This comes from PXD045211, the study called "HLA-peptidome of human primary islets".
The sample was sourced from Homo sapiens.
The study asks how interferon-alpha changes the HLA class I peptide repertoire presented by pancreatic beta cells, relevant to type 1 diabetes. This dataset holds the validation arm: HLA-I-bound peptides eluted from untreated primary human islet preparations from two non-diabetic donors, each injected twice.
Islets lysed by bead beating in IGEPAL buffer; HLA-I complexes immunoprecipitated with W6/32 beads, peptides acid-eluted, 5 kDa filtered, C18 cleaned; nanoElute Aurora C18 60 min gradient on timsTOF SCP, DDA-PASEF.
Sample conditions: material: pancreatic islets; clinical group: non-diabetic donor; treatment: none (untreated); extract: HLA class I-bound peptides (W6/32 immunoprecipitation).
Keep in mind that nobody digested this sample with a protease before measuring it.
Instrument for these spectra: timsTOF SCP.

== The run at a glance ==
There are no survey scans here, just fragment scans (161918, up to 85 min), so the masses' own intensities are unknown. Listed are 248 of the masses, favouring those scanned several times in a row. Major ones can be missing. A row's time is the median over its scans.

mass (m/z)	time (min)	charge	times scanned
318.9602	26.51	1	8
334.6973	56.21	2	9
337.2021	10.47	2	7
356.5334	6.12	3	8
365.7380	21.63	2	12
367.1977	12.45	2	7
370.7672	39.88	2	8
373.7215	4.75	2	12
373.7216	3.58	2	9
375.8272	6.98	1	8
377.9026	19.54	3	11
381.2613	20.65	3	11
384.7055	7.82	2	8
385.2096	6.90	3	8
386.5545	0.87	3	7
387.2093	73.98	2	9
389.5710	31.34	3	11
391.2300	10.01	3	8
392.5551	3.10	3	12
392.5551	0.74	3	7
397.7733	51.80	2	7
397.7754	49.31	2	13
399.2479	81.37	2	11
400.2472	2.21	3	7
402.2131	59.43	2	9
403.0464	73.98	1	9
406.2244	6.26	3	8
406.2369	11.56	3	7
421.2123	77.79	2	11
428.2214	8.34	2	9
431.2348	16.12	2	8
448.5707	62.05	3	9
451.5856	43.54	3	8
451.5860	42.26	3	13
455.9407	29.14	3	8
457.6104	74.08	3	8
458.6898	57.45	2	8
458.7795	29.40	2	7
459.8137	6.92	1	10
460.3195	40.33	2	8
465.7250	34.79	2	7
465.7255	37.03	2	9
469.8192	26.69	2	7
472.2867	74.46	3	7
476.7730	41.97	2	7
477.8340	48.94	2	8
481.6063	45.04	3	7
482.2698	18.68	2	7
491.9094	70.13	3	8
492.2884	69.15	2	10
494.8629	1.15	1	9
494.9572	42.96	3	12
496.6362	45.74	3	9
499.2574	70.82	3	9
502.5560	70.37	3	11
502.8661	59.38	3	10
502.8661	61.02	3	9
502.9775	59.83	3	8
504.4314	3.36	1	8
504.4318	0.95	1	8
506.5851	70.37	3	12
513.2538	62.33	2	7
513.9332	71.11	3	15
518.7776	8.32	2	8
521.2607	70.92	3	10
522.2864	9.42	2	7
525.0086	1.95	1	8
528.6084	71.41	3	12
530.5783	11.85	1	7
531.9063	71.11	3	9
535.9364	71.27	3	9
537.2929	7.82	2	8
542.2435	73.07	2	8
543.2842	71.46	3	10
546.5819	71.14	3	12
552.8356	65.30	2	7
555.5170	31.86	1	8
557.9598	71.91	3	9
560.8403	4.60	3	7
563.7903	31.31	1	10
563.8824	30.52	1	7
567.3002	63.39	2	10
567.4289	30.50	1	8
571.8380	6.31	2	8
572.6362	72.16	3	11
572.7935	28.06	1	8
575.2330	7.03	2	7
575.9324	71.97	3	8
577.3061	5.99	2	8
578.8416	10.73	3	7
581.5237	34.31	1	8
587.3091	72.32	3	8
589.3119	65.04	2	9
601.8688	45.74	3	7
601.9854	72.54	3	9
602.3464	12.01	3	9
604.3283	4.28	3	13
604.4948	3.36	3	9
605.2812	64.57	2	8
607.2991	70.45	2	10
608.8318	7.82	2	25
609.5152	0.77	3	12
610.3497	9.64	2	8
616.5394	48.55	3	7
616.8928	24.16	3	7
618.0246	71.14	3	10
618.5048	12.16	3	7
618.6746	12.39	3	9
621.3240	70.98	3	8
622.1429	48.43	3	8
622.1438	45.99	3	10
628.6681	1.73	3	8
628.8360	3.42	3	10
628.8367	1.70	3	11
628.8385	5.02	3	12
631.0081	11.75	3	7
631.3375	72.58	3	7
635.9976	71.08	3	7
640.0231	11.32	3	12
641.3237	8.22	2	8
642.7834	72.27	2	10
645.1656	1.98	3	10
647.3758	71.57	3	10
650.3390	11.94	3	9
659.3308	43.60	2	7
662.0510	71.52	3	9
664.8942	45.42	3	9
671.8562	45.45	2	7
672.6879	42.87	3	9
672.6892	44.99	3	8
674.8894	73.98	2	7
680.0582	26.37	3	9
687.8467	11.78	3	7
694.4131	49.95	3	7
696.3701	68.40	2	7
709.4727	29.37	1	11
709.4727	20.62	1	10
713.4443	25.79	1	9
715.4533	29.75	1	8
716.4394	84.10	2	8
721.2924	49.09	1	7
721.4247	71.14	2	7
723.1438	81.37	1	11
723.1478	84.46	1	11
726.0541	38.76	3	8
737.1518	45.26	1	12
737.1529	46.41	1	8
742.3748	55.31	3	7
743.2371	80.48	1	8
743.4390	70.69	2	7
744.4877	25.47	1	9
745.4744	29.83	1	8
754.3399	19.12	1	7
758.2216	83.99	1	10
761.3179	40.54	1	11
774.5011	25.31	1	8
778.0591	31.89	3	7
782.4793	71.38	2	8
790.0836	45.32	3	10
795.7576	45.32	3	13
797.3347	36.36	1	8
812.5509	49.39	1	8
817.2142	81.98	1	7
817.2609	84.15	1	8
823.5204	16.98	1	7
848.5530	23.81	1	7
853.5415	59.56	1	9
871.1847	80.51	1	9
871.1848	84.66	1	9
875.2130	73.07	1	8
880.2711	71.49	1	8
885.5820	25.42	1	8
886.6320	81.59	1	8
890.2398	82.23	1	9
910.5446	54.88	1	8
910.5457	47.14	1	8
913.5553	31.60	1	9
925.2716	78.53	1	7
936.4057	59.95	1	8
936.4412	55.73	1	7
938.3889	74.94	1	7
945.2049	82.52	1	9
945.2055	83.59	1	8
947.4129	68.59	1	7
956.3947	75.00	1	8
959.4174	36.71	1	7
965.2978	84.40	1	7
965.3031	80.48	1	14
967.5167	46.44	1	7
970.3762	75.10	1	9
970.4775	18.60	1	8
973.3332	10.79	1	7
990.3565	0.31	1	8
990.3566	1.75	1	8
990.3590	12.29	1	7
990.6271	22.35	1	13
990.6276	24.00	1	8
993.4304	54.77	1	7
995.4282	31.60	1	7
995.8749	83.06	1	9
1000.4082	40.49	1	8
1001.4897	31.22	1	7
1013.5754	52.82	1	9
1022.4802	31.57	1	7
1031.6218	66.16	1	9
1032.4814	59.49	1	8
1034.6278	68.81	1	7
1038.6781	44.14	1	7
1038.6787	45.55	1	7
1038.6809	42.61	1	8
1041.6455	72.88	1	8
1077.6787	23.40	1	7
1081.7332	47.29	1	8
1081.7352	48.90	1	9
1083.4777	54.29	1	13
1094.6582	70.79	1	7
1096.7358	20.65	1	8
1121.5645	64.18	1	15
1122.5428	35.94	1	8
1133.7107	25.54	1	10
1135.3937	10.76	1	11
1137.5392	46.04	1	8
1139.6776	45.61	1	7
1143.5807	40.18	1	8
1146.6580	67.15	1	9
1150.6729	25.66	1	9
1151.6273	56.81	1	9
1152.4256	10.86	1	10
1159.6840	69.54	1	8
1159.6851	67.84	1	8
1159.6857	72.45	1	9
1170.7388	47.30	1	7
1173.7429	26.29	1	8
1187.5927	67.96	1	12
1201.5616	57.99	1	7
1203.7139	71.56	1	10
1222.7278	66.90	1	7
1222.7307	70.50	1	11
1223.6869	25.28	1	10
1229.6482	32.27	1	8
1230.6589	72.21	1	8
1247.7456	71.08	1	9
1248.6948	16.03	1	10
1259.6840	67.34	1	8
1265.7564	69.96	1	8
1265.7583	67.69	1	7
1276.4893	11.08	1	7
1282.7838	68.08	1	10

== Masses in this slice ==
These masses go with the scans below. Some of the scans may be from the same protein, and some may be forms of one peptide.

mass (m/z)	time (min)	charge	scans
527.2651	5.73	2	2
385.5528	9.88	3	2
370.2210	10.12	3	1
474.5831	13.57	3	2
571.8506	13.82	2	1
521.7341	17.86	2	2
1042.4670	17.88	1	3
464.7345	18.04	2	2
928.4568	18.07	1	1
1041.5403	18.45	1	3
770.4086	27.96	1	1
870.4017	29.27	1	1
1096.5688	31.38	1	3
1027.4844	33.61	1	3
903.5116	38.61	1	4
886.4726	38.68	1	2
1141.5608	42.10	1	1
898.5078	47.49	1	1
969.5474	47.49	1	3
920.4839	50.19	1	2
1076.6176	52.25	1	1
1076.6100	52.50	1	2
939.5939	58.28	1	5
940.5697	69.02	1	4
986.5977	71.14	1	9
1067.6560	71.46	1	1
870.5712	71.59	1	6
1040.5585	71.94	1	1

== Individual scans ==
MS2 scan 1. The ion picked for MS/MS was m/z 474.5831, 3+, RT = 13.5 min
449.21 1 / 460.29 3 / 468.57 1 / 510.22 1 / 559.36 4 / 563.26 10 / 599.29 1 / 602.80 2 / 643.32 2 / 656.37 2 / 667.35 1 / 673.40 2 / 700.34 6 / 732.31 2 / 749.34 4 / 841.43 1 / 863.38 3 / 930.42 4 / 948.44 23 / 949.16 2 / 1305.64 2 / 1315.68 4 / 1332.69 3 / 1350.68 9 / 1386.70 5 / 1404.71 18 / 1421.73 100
Top hit: REYNWNVKNKA, very high
Source protein: RNA polymerase II-associated factor 1 homolog (PAF1, Q8N7H5)
Assignments:
1421.73: parent
563.26: b(4)
749.34: b(5)
559.36: y(5)
460.29: y(4)
863.38: b(6)
1332.69: b(10)
656.37: y(6)-NH3
673.40: y(6)
602.80: b(9)++
732.31: b(5)-NH3
449.21: b(3)

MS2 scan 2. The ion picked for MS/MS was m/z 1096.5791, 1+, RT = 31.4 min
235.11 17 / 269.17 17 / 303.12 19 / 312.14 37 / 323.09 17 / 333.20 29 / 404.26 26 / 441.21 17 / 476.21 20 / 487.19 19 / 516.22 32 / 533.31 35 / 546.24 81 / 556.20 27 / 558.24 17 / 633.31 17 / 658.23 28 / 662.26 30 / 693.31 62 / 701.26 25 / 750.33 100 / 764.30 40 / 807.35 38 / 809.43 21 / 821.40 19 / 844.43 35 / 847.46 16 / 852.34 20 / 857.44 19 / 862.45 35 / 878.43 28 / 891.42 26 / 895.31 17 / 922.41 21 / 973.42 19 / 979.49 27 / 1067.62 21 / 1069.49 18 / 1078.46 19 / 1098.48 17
Top hit: WMIDFGKTV, high
Source protein: Inositol-trisphosphate 3-kinase C (ITPKC, Q96DU7)
Assignments:
750.33: b(6)
546.24: b(4)
693.31: b(5)
533.31: y(5)-H2O
333.20: int FGK
878.43: b(7)
979.49: b(8)
404.26: y(4)

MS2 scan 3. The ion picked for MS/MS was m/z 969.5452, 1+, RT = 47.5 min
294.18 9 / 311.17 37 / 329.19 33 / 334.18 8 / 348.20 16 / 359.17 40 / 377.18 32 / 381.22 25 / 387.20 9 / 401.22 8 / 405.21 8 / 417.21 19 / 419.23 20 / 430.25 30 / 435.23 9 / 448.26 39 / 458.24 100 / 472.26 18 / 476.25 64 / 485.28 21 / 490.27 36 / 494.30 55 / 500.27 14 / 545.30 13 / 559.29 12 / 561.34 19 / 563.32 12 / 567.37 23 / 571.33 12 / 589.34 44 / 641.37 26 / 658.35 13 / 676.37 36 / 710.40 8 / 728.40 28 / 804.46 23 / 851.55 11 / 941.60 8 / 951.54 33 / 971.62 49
Top hit: AAVSFISKF, very high
Source protein: Protein BTG1 (BTG1, P62324)
Assignments:
458.24: b(5)-H2O
476.25: b(5)
494.30: y(4)
589.34: b(6)
448.26: a(5)
311.17: b(4)-H2O
676.37: b(7)
329.19: b(4)
951.54: parent-H2O
728.40: y(6)
641.37: y(5)
381.22: y(3)
804.46: b(8)
561.34: a(6)
348.20: int SFI
658.35: b(7)-H2O
571.33: b(6)-H2O
435.23: int SFIS
294.18: y(2)
710.40: y(6)-H2O
405.21: int AVSF
334.18: int VSF

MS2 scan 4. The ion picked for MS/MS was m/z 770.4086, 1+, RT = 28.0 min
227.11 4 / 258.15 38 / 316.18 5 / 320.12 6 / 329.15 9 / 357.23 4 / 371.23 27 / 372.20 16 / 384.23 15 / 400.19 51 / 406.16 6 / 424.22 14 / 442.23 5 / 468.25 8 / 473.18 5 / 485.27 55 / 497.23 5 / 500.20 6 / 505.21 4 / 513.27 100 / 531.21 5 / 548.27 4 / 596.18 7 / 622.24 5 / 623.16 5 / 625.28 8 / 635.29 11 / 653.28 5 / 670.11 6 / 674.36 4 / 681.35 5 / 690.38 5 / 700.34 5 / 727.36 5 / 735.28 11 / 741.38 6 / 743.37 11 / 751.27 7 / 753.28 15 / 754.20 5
Top hit: ADVNLPAA, low; alternatively AEAGALPAA, low
Assignments for the leading candidate:
513.27: b(5)
485.27: y(5)
400.19: b(4)
258.15: y(3)
371.23: y(4)
329.15: int DVN
468.25: y(5)-NH3
442.23: int DVNL
681.35: b(7)

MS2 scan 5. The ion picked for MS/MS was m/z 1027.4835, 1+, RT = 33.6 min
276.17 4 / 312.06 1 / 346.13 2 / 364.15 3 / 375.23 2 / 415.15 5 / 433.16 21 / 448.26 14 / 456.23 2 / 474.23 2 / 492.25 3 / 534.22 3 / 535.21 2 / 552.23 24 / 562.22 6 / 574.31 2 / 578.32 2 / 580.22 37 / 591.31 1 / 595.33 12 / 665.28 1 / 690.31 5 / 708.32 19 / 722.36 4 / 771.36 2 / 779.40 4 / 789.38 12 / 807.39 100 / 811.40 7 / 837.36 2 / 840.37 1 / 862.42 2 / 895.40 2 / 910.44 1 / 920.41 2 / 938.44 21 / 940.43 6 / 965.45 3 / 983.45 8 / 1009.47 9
Top hit: SETDFKVMA, very high
Source protein: Pre-mRNA-splicing regulator WTAP (WTAP, Q15007)
Assignments:
807.39: b(7)
580.22: b(5)
552.23: a(5)
433.16: b(4)
938.44: b(8)
708.32: b(6)
448.26: y(4)
789.38: b(7)-H2O
595.33: y(5)
1009.47: parent-H2O
811.40: y(7)
562.22: b(5)-H2O
690.31: b(6)-H2O
415.15: b(4)-H2O
276.17: int FK
779.40: a(7)
492.25: int TDFK
364.15: int TDF
920.41: b(8)-H2O
910.44: a(8)

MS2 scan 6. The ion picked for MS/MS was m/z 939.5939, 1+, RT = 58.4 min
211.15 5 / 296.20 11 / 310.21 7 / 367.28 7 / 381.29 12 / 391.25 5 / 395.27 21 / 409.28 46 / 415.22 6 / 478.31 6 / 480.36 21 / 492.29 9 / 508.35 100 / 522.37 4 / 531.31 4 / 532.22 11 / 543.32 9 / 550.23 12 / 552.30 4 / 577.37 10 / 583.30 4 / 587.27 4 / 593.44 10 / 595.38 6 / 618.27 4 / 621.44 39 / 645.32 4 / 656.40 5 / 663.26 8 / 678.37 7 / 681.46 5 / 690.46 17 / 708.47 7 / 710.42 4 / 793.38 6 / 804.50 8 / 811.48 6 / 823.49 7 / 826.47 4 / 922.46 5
Top hit: LPVVVISNV, very high
Source protein: Signal transducer and activator of transcription 1-alpha/beta (STAT1, P42224)
Assignments:
508.35: b(5)
409.28: b(4)
621.44: b(6)
395.27: int PVVV
480.36: a(5)
690.46: b(7)-H2O
381.29: a(4)
296.20: int PVV
593.44: a(6)
804.50: b(8)-H2O
310.21: b(3)
708.47: b(7)
595.38: int PVVVIS
415.22: y(4)-NH3
211.15: b(2)
531.31: y(5)

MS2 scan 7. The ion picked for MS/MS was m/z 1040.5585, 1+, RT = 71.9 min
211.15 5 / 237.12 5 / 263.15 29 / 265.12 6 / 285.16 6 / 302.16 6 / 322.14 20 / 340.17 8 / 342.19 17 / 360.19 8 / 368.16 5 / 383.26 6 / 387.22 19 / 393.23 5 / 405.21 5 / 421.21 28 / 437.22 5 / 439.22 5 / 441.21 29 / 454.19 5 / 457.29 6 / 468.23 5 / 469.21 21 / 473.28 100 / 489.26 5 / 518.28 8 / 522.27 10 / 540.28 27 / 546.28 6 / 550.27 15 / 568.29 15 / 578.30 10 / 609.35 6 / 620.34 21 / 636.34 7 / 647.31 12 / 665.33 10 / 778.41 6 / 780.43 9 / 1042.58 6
Top hit: VTYGFPIML, very high
Source protein: H(+)/Cl(-) exchange transporter 7 (CLCN7, P51798)
Assignments:
473.28: y(4)
263.15: y(2)
421.21: b(4)
540.28: a(5)
469.21: int TYGF
620.34: y(5)
322.14: int TYG
342.19: int PIM
568.29: b(5)
550.27: b(5)-H2O
647.31: b(6)-H2O
665.33: b(6)
302.16: int GFP
265.12: int TY
778.41: b(7)
237.12: int TY-CO
211.15: int PI
368.16: int YGF
489.26: int FPIM

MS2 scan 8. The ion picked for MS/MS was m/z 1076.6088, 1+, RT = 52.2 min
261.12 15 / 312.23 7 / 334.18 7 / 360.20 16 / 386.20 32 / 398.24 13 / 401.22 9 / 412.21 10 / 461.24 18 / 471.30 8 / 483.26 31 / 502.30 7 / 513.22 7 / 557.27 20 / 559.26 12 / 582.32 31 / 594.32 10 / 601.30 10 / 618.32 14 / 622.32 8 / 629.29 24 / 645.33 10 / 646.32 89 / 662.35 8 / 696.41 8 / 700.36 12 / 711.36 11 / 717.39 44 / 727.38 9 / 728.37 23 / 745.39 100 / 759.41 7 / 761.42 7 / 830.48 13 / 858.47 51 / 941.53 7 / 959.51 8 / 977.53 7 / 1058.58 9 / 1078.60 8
Top hit: YPVTNAVITV, very high
Source protein: Heat shock 70 kDa protein 1A (HSPA1A, P0DMV8)
Assignments:
745.39: b(7)
646.32: b(6)
858.47: b(8)
717.39: y(7)
386.20: int VTNA
582.32: int PVTNAV
483.26: int PVTNA
629.29: b(6)-NH3
728.37: b(7)-NH3
557.27: b(5)-H2O
461.24: b(4)
360.20: b(3)
261.12: b(2)
618.32: a(6)
398.24: int NAVI
830.48: a(8)
700.36: y(7)-NH3
1058.58: parent-H2O
727.38: b(7)-H2O
959.51: b(9)
941.53: b(9)-H2O

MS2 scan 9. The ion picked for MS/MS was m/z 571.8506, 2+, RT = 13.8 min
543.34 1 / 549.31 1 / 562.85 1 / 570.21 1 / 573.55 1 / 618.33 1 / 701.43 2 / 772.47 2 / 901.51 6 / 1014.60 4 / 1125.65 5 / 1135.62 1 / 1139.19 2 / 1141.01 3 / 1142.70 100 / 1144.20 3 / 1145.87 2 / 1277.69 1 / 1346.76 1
Top hit: KLEAGVERIK, high; alternatively KLEALQKALE, very low
Source protein: Guanine nucleotide-binding protein G(I)/G(S)/G(O) subunit gamma-10 (GNG10, P50151)
Assignments for the leading candidate:
1142.70: parent
901.51: y(8)
1014.60: y(9)
701.43: y(6)
772.47: y(7)
562.85: parent-H2O++

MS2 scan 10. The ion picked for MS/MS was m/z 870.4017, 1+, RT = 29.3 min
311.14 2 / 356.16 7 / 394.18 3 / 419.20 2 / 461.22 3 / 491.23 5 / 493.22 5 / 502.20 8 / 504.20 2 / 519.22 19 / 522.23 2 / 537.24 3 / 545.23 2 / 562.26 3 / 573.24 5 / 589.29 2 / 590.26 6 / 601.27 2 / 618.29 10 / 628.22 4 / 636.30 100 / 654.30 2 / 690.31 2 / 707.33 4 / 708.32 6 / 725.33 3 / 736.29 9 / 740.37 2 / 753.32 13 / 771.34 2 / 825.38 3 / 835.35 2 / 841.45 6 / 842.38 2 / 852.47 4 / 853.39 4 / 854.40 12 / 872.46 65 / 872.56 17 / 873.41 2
Top hit: YAPSGNYV, very high
Source protein: Guanine nucleotide-binding protein G(I)/G(S)/G(T) subunit beta-1 (GNB1, P62873) (or a close relative)
Assignments:
636.30: y(6)
519.22: int PSGNY
753.32: b(7)
618.29: y(6)-H2O
736.29: b(7)-NH3
356.16: int PSGN
590.26: b(6)
573.24: b(6)-NH3
853.39: parent-NH3
707.33: y(7)
725.33: a(7)
562.26: a(6)
522.23: y(5)-NH3
690.31: y(7)-NH3
419.20: b(4)

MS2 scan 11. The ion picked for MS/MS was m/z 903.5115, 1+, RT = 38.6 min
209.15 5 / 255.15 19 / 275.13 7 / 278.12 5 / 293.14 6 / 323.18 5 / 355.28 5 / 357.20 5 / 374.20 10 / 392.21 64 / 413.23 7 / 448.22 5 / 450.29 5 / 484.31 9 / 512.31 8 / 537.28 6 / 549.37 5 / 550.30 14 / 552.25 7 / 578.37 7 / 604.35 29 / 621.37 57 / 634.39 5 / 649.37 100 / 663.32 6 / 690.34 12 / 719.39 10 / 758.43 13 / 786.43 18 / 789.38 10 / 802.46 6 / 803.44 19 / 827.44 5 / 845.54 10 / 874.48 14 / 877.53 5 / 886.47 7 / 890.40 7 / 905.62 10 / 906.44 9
Top hit: LADLVHHV, very high
Source protein: Transformation/transcription domain-associated protein (TRRAP, Q9Y4A5)
Assignments:
649.37: b(6)
392.21: y(3)
621.37: a(6)
604.35: y(5)
255.15: y(2)
786.43: b(7)
758.43: a(7)
719.39: y(6)
374.20: y(3)-H2O
484.31: a(5)
512.31: b(5)
275.13: int HH
413.23: b(4)

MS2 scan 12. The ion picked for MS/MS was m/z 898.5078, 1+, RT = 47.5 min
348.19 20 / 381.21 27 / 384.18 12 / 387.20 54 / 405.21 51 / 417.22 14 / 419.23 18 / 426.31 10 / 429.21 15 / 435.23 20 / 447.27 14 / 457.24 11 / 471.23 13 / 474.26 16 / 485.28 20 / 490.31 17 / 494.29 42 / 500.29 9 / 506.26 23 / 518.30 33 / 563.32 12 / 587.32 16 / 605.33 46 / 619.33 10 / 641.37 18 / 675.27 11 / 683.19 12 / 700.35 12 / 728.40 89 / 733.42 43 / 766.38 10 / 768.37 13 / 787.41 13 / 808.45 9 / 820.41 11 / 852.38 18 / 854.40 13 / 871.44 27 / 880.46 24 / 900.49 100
Compared with scan 3, this peptide measures about 71.04 Da lighter. Shared peaks include scan 3's y(3), y(4), y(5) and y(6). Shifted by that mass: scan 3's b(5) to 405.21 (b(4) here), b(6) to 518.30 (b(5) here), b(7) to 605.33 (b(6) here), b(8) to 733.42 (b(7) here).
Top hit: AVSFISKF, very high
Source protein: Protein BTG1 (BTG1, P62324)
Assignments:
728.40: y(6)
387.20: b(4)-H2O
405.21: b(4)
605.33: b(6)
733.42: b(7)
494.29: y(4)
518.30: b(5)
381.21: y(3)
435.23: int SFIS
348.19: int SFI
641.37: y(5)
490.31: a(5)
587.32: b(6)-H2O
500.29: b(5)-H2O

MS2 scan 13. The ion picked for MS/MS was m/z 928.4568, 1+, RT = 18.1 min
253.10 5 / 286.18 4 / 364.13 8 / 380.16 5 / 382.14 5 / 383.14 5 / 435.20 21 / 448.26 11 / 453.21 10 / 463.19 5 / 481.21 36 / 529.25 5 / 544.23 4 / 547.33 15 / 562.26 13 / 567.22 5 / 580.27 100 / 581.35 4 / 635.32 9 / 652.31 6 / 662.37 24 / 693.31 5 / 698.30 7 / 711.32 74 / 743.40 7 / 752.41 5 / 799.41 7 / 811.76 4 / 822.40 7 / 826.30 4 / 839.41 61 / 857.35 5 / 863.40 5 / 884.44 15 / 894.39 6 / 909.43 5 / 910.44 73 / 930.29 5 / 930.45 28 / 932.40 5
Top hit: EHDVVMKA, very high
Source protein: Leydig cell tumor 10 kDa protein homolog (C19orf53, Q9UNZ5)
Assignments:
580.27: b(5)
711.32: b(6)
910.44: parent-H2O
839.41: b(7)
481.21: b(4)
662.37: y(6)
547.33: y(5)
562.26: b(5)-H2O
448.26: y(4)
453.21: a(4)
799.41: y(7)
822.40: b(7)-NH3
382.14: b(3)
253.10: int HD
693.31: b(6)-H2O
463.19: b(4)-H2O

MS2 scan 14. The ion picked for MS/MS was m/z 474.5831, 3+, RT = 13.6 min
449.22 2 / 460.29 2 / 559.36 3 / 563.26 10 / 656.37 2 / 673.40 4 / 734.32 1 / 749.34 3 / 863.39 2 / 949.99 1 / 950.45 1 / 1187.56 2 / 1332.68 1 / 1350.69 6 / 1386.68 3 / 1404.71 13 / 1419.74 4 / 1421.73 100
The same precursor as scan 1 and at about the same time. Shared peaks include that scan's b(3), b(4), b(5), b(6), b(10), y(4), y(5) and y(6).
Top hit: REYNWNVKNKA, very high
Source protein: RNA polymerase II-associated factor 1 homolog (PAF1, Q8N7H5)
Assignments:
1421.73: parent
563.26: b(4)
673.40: y(6)
749.34: b(5)
559.36: y(5)
656.37: y(6)-NH3
460.29: y(4)
863.39: b(6)
449.22: b(3)
1187.56: b(9)-NH3
1332.68: b(10)

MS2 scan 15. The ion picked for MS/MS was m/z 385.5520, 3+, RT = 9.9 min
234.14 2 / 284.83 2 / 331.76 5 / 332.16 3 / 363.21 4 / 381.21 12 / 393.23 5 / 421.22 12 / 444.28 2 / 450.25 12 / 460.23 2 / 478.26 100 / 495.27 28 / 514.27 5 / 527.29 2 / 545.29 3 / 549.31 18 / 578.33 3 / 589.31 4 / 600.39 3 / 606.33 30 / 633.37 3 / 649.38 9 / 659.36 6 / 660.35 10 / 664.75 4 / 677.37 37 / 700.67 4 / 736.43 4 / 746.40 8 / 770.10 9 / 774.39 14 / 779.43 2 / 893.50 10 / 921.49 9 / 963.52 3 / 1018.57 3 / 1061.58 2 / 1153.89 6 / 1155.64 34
Top hit: RTYGKAPFSK, very high
Source protein: Bromodomain and WD repeat-containing protein 1 (BRWD1, Q9NSI6)
Assignments:
478.26: b(4)
677.37: b(6)
606.33: b(5)
549.31: y(5)
381.21: y(3)
421.22: b(3)
450.25: a(4)
893.50: a(8)
660.35: b(6)-NH3
649.38: a(6)
921.49: b(8)
659.36: b(6)-H2O
393.23: a(3)
363.21: y(3)-H2O
589.31: b(5)-NH3
332.16: int PFS
460.23: b(4)-H2O
234.14: y(2)

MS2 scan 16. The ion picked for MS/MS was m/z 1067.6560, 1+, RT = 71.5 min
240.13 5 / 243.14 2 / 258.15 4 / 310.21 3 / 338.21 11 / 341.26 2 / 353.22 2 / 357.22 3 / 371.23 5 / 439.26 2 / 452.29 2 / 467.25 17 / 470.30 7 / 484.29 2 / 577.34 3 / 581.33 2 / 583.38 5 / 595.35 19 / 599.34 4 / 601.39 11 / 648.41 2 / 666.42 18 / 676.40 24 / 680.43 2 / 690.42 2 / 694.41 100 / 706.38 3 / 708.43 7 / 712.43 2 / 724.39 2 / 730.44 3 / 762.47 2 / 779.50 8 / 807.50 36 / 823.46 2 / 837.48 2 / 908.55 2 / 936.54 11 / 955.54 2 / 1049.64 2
Top hit: [-17.0265]-QLLEKVIEL, very high
Source protein: Ethylmalonyl-CoA decarboxylase (ECHDC1, Q9NTX5)
Assignments:
694.41: b(6)
807.50: b(7)
676.40: b(6)-H2O
595.35: b(5)
666.42: a(6)
467.25: b(4)
338.21: b(3)
601.39: y(5)
936.54: b(8)
779.50: a(7)
470.30: int LEKV
240.13: int EK-H2O
583.38: y(5)-H2O
371.23: int LEK
258.15: int EK
730.44: y(6)
310.21: a(3)
577.34: b(5)-H2O
357.22: int EKV
712.43: y(6)-H2O
341.26: int KVI
1049.64: parent-H2O
353.22: int LEK-H2O
439.26: a(4)
243.14: y(2)-H2O
908.55: a(8)

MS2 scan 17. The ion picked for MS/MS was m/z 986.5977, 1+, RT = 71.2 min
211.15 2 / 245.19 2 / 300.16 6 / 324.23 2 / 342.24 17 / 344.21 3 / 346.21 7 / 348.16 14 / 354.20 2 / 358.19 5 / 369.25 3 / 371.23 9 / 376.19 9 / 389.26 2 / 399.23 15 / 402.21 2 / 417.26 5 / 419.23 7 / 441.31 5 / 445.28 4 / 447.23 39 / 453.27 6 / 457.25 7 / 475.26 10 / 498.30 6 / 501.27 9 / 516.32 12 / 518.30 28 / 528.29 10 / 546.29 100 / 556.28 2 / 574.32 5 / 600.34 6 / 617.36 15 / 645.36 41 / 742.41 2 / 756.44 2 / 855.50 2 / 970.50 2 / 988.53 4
Top hit: VVAEFVPLI, very high
Source protein: Transformation/transcription domain-associated protein (TRRAP, Q9Y4A5)
Assignments:
546.29: b(5)
645.36: b(6)
447.23: int VAEF
518.30: a(5)
342.24: y(3)
399.23: b(4)
617.36: a(6)
348.16: int AEF
528.29: b(5)-H2O
371.23: a(4)
376.19: int EFV
300.16: int VAE
441.31: y(4)
245.19: y(2)
855.50: b(8)
324.23: y(3)-H2O
211.15: int PL
742.41: b(7)

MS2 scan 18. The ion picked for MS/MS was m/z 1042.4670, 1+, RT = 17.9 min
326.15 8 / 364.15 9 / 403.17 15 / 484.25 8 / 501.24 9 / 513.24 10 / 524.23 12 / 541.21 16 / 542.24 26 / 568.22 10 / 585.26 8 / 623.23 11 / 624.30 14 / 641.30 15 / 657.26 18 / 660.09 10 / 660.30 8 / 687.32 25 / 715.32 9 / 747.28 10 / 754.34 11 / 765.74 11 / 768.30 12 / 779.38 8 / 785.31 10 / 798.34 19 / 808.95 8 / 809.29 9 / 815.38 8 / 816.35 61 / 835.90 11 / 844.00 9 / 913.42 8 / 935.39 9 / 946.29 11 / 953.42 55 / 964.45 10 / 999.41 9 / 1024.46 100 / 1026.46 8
Top hit: EKQDWEHA, very high
Source protein: Signal transducer and activator of transcription 1-alpha/beta (STAT1, P42224)
Assignments:
1024.46: parent-H2O
816.35: b(6)
953.42: b(7)
542.24: y(4)
687.32: b(5)
798.34: b(6)-H2O
657.26: y(5)
524.23: y(4)-H2O
768.30: y(6)-NH3
785.31: y(6)
568.22: int DWEH
935.39: b(7)-H2O
501.24: b(4)
913.42: y(7)

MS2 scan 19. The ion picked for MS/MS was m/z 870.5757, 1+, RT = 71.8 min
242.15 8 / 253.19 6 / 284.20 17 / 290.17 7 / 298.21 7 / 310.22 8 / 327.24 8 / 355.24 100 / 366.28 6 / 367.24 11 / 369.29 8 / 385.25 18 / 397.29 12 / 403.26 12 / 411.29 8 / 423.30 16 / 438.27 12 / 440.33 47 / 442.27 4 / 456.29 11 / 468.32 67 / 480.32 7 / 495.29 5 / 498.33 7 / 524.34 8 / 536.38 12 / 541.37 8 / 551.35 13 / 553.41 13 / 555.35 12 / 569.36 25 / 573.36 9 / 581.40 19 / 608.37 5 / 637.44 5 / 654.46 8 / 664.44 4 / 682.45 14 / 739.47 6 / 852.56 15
Top hit: ALLVATLGL, low; alternatively ALIGILTGL, very low; alternatively LLAGLLTGL, very low
Assignments for the leading candidate:
468.32: b(5)
440.33: a(5)
569.36: b(6)
385.25: y(4)-H2O
284.20: y(3)-H2O
852.56: parent-H2O
682.45: b(7)
551.35: b(6)-H2O
555.35: y(6)-H2O
397.29: b(4)
403.26: y(4)
456.29: y(5)-H2O
573.36: y(6)
654.46: a(7)
541.37: a(6)
369.29: a(4)
298.21: b(3)
739.47: b(8)
664.44: b(7)-H2O

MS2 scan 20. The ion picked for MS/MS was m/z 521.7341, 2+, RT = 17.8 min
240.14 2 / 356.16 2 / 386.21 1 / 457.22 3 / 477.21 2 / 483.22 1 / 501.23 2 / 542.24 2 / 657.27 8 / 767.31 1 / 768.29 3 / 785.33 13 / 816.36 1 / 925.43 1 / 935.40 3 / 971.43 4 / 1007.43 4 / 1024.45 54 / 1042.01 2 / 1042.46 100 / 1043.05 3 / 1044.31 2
Same neutral mass as scan 18, in a different charge state and at about the same time. Recurring here: that scan's b(4), b(6), y(4), y(5) and y(6).
Top hit: EKQDWEHA, very high
Source protein: Signal transducer and activator of transcription 1-alpha/beta (STAT1, P42224)
Assignments:
1042.46: parent
785.33: y(6)
657.27: y(5)
935.40: b(7)-H2O
457.22: y(7)++
768.29: y(6)-NH3
477.21: b(7)++
542.24: y(4)
356.16: y(3)
240.14: b(2)-H2O
501.23: b(4)
816.36: b(6)
483.22: b(4)-H2O
767.31: y(6)-H2O
386.21: b(3)

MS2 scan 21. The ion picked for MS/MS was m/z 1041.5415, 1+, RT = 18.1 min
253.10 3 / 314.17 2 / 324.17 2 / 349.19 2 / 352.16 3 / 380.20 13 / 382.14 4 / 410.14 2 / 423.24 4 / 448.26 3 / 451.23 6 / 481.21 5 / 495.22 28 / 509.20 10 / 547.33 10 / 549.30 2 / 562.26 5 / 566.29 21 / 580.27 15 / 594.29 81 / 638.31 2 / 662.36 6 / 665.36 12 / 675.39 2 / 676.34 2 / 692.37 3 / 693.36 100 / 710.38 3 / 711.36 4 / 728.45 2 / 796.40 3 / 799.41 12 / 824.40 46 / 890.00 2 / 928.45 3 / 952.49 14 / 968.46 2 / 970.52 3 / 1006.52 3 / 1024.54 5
Against scan 13, the neutral mass is about 113.08 Da heavier. Shared peaks include scan 13's y(4), y(5), y(6) and y(7). Moved by the same mass: scan 13's b(3) to 495.22 (b(4) here), b(4) to 594.29 (b(5) here), b(5) to 693.36 (b(6) here), b(6) to 824.40 (b(7) here), b(7) to 952.49 (b(8) here).
Top hit: IEHDVVMKA, very high
Source protein: Leydig cell tumor 10 kDa protein homolog (C19orf53, Q9UNZ5)
Assignments:
693.36: b(6)
594.29: b(5)
824.40: b(7)
495.22: b(4)
566.29: a(5)
952.49: b(8)
380.20: b(3)
799.41: y(7)
665.36: a(6)
547.33: y(5)
451.23: int HDVV
662.36: y(6)
481.21: int EHDV
928.45: y(8)
352.16: int HDV
253.10: int HD
448.26: y(4)
796.40: a(7)
314.17: int DVV
349.19: y(3)

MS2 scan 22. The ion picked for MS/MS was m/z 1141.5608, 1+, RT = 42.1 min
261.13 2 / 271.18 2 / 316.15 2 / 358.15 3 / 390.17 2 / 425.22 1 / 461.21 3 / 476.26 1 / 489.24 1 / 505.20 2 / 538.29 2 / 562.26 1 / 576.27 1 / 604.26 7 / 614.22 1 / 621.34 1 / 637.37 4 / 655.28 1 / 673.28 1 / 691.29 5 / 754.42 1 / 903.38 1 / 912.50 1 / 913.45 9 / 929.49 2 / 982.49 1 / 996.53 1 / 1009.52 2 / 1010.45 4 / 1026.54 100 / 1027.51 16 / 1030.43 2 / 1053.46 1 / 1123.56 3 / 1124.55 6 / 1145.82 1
Top hit: DPYEVSYRI, very high
Source protein: Protein BTG1 (BTG1, P62324) (or a close relative)
Assignments:
1026.54: y(8)
604.26: b(5)
1124.55: parent-NH3
691.29: b(6)
637.37: y(5)
1010.45: b(8)
1123.56: parent-H2O
929.49: y(7)
1009.52: y(8)-NH3
538.29: y(4)
316.15: int EVS
261.13: int PY
505.20: b(4)
390.17: int PYE
489.24: int PYEV
576.27: a(5)
673.28: b(6)-H2O

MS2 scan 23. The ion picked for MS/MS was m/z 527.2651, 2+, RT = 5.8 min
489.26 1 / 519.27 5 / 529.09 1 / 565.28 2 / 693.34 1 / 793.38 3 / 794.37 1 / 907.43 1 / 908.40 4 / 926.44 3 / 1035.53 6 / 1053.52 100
Top hit: RTYSGPMNK, high
Source protein: Protein POF1B (POF1B, Q8WVV4)
Assignments:
1053.52: parent
793.38: b(7)
565.28: b(5)
489.26: y(4)
907.43: b(8)

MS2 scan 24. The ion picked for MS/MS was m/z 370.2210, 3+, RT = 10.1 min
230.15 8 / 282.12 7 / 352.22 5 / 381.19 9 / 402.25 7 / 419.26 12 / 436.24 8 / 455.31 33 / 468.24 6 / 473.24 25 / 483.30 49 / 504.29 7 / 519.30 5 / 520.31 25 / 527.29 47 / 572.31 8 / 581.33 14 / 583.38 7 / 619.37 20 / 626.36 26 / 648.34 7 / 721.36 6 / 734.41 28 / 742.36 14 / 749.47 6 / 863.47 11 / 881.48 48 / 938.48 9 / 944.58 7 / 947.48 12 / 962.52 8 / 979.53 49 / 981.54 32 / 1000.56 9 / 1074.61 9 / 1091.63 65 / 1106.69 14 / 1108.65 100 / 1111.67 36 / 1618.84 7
Top hit: KVFDVTKGSK, very high
Source protein: Membrane-associated progesterone receptor component 2 (PGRMC2, O15173)
Assignments:
1108.65: parent
881.48: y(8)
734.41: y(7)
473.24: b(4)-NH3
520.31: y(5)
619.37: y(6)
419.26: y(4)
863.47: y(8)-H2O
962.52: b(9)
572.31: b(5)-NH3
402.25: y(4)-NH3

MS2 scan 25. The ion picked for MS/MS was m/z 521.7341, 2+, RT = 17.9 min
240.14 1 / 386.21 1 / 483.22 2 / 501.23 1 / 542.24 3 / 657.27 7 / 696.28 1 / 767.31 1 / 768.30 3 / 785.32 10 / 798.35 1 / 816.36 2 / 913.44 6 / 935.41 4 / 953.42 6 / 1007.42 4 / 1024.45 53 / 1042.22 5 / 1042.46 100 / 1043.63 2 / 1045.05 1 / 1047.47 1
Same precursor as scan 20 and at about the same time. Shared peaks include that scan's b(3), b(4), b(6), y(4), y(5) and y(6).
Top hit: EKQDWEHA, very high
Source protein: Signal transducer and activator of transcription 1-alpha/beta (STAT1, P42224)
Assignments:
1042.46: parent
785.32: y(6)
657.27: y(5)
953.42: b(7)
935.41: b(7)-H2O
542.24: y(4)
768.30: y(6)-NH3
816.36: b(6)
483.22: b(4)-H2O
767.31: y(6)-H2O
386.21: b(3)
798.35: b(6)-H2O
240.14: b(2)-H2O
501.23: b(4)

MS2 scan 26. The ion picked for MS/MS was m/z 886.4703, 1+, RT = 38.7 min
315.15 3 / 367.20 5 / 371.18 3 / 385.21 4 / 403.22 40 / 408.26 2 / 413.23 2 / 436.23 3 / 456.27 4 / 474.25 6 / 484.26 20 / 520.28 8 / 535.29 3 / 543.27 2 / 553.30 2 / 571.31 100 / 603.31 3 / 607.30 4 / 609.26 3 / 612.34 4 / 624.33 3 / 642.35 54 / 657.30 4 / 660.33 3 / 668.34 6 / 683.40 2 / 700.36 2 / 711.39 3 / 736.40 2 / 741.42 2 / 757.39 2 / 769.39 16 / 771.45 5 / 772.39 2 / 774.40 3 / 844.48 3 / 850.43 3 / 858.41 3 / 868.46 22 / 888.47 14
Top hit: LMAPAPSTV, very high
Source protein: Krueppel-like factor 10 (KLF10, Q13118)
Assignments:
571.31: y(6)
642.35: y(7)
403.22: y(4)
868.46: parent-H2O
484.26: b(5)
769.39: b(8)
474.25: y(5)
668.34: b(7)
456.27: a(5)
385.21: y(4)-H2O
624.33: y(7)-H2O
371.18: int MAPA
553.30: y(6)-H2O
413.23: b(4)

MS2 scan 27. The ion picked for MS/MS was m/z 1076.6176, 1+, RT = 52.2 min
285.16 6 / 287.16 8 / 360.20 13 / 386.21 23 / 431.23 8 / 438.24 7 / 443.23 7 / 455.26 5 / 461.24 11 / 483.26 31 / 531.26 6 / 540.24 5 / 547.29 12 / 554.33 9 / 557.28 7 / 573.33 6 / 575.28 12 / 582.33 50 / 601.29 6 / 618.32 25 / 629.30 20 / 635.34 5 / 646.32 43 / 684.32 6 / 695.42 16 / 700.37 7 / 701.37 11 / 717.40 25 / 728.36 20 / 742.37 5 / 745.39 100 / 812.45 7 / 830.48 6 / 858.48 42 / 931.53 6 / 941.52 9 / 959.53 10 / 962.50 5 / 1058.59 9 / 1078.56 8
The same precursor as scan 8 and at about the same time. The peaks in common include scan 8's b(3), b(4), b(6), b(7) and b(8).
Top hit: YPVTNAVITV, very high
Source protein: Heat shock 70 kDa protein 1A (HSPA1A, P0DMV8)
Assignments:
745.39: b(7)
582.33: int PVTNAV
646.32: b(6)
858.48: b(8)
483.26: int PVTNA
717.40: a(7)
618.32: a(6)
386.21: int VTNA
629.30: b(6)-NH3
728.36: b(7)-NH3
360.20: b(3)
575.28: b(5)
547.29: a(5)
461.24: b(4)
959.53: b(9)
941.52: b(9)-H2O
1058.59: parent-H2O
557.28: b(5)-H2O
285.16: int NAV
830.48: a(8)
931.53: a(9)

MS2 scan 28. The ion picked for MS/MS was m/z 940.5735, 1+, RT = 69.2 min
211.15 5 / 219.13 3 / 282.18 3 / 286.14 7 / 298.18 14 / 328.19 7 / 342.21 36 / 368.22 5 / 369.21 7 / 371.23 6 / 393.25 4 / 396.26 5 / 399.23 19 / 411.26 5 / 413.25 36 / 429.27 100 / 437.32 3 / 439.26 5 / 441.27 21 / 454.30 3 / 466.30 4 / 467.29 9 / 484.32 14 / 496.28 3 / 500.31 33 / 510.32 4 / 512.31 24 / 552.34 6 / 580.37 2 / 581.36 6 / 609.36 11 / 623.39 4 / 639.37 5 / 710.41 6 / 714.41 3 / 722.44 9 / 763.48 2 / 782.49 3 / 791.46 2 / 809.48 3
Top hit: LLDVAPLSL, very high
Source protein: Heat shock 70 kDa protein 1A (HSPA1A, P0DMV8) (or a close relative)
Assignments:
429.27: y(4)
342.21: b(3)
500.31: y(5)
512.31: b(5)
441.27: b(4)
399.23: int LDVA
298.18: int PLS
484.32: a(5)
609.36: b(6)
722.44: b(7)
286.14: int DVA
369.21: int APLS
328.19: int LDV
581.36: y(6)-H2O
411.26: y(4)-H2O
211.15: int PL
219.13: y(2)
282.18: int APL
714.41: y(7)
809.48: b(8)
791.46: b(8)-H2O

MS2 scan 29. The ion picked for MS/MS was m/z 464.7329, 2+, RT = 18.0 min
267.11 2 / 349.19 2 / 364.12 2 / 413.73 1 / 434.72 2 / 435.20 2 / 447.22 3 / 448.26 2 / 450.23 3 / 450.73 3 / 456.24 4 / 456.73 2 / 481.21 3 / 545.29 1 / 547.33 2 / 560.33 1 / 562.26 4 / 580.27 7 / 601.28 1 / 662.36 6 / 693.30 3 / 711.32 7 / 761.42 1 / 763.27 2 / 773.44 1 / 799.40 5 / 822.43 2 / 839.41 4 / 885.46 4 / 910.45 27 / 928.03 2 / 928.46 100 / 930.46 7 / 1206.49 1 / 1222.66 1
Same neutral mass as scan 13, at another charge and at about the same time. Shared peaks include scan 13's b(4), b(5), b(6), b(7), y(4), y(5) and y(6).
Top hit: EHDVVMKA, very high
Source protein: Leydig cell tumor 10 kDa protein homolog (C19orf53, Q9UNZ5)
Assignments:
928.46: parent
580.27: b(5)
711.32: b(6)
662.36: y(6)
562.26: b(5)-H2O
839.41: b(7)
481.21: b(4)
693.30: b(6)-H2O
547.33: y(5)
349.19: y(3)
267.11: b(2)
364.12: b(3)-H2O
448.26: y(4)

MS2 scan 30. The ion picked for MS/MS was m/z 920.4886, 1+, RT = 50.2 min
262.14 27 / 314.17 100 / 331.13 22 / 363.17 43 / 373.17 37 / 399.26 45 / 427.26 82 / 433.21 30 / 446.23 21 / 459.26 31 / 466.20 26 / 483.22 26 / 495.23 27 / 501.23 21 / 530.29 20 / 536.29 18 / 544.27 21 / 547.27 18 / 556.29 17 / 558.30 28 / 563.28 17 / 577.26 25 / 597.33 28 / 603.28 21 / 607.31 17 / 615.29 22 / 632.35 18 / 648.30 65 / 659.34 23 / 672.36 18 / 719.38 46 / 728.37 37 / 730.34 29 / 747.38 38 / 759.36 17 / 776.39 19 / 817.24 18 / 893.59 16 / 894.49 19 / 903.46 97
Top hit: AELLMTSGV, high
Source protein: CCR4-NOT transcription complex subunit 7 (CNOT7, Q9UIV1) (or a close relative)
Assignments:
314.17: b(3)
903.46: parent-NH3
427.26: b(4)
399.26: a(4)
363.17: y(4)
728.37: b(7)-H2O
459.26: int LLMT
433.21: int LMTS
558.30: b(5)
262.14: y(3)
659.34: b(6)
607.31: y(6)

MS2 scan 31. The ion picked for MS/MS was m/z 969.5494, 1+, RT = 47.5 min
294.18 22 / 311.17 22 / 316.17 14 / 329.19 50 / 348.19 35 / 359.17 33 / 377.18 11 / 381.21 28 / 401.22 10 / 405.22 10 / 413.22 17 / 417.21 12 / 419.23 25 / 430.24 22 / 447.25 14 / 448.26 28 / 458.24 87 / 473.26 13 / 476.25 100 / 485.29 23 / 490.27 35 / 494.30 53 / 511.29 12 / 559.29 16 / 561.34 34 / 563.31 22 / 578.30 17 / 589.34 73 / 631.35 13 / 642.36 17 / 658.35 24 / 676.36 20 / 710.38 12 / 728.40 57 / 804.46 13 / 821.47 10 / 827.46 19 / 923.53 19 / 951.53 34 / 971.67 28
Same precursor as scan 3 and at about the same time. The peaks in common include that scan's b(5), b(6), b(7), b(8), y(2), y(3), y(4) and y(6).
Top hit: AAVSFISKF, very high
Source protein: Protein BTG1 (BTG1, P62324)
Assignments:
476.25: b(5)
458.24: b(5)-H2O
589.34: b(6)
728.40: y(6)
494.30: y(4)
348.19: int SFI
951.53: parent-H2O
561.34: a(6)
448.26: a(5)
381.21: y(3)
658.35: b(7)-H2O
311.17: b(4)-H2O
294.18: y(2)
676.36: b(7)
827.46: y(7)
804.46: b(8)
710.38: y(6)-H2O
405.22: int AVSF

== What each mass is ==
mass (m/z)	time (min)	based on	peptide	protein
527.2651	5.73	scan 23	RTYSGPMNK	POF1B
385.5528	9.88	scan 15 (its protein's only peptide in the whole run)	RTYGKAPFSK	BRWD1 (rests on one peptide)
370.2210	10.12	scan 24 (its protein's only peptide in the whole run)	KVFDVTKGSK	PGRMC2 (rests on one peptide)
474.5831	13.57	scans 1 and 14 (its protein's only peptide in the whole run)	REYNWNVKNKA	PAF1 (rests on one peptide)
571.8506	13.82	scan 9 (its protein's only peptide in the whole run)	KLEAGVERIK	GNG10 (rests on one peptide)
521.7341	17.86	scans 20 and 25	EKQDWEHA	STAT1
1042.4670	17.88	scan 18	EKQDWEHA	STAT1
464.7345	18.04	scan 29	EHDVVMKA	C19orf53
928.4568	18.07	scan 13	EHDVVMKA	C19orf53
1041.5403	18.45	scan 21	IEHDVVMKA	C19orf53
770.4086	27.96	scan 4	ADVNLPAA (only a guess)	-
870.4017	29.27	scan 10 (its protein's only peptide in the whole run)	YAPSGNYV	GNB1 (or a close relative) (rests on one peptide)
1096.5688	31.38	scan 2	WMIDFGKTV	ITPKC
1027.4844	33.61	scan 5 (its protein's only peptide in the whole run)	SETDFKVMA	WTAP (rests on one peptide)
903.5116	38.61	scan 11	LADLVHHV	TRRAP
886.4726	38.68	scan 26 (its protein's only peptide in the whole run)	LMAPAPSTV	KLF10 (rests on one peptide)
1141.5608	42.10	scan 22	DPYEVSYRI	BTG1 (or a close relative)
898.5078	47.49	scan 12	AVSFISKF	BTG1
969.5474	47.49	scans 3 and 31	AAVSFISKF	BTG1
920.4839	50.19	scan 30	AELLMTSGV	CNOT7 (or a close relative)
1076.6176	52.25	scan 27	YPVTNAVITV	HSPA1A
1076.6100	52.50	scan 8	YPVTNAVITV	HSPA1A
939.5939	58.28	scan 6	LPVVVISNV	STAT1
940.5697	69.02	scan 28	LLDVAPLSL	HSPA1A (or a close relative)
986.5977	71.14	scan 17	VVAEFVPLI	TRRAP
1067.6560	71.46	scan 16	[-17.0265]-QLLEKVIEL	ECHDC1
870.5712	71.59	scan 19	ALLVATLGL (only a guess)	-
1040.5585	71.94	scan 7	VTYGFPIML	CLCN7

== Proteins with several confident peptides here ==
- Scans 3, 12, 22 and 31: 3 peptides of Protein BTG1 (BTG1, P62324). These scans cover residues 17-25 and 107-115 of its 171 residues. 1 of the peptides could also come from a close relative.
- Scans 6, 18, 20 and 25: 2 peptides of Signal transducer and activator of transcription 1-alpha/beta (STAT1, P42224). These scans cover residues 39-46 and 453-461 of its 750 residues.
- Scans 8, 27 and 28: 2 peptides of Heat shock 70 kDa protein 1A (HSPA1A, P0DMV8). These scans cover residues 137-146 and 393-401 of its 641 residues. 1 of the peptides could also come from a close relative.
- Scans 11 and 17: 2 peptides of Transformation/transcription domain-associated protein (TRRAP, Q9Y4A5). These scans cover residues 246-254 and 379-386 of its 3859 residues.
- Scans 13, 21 and 29: 2 peptides of Leydig cell tumor 10 kDa protein homolog (C19orf53, Q9UNZ5). These scans cover residues 61-69 of its 99 residues.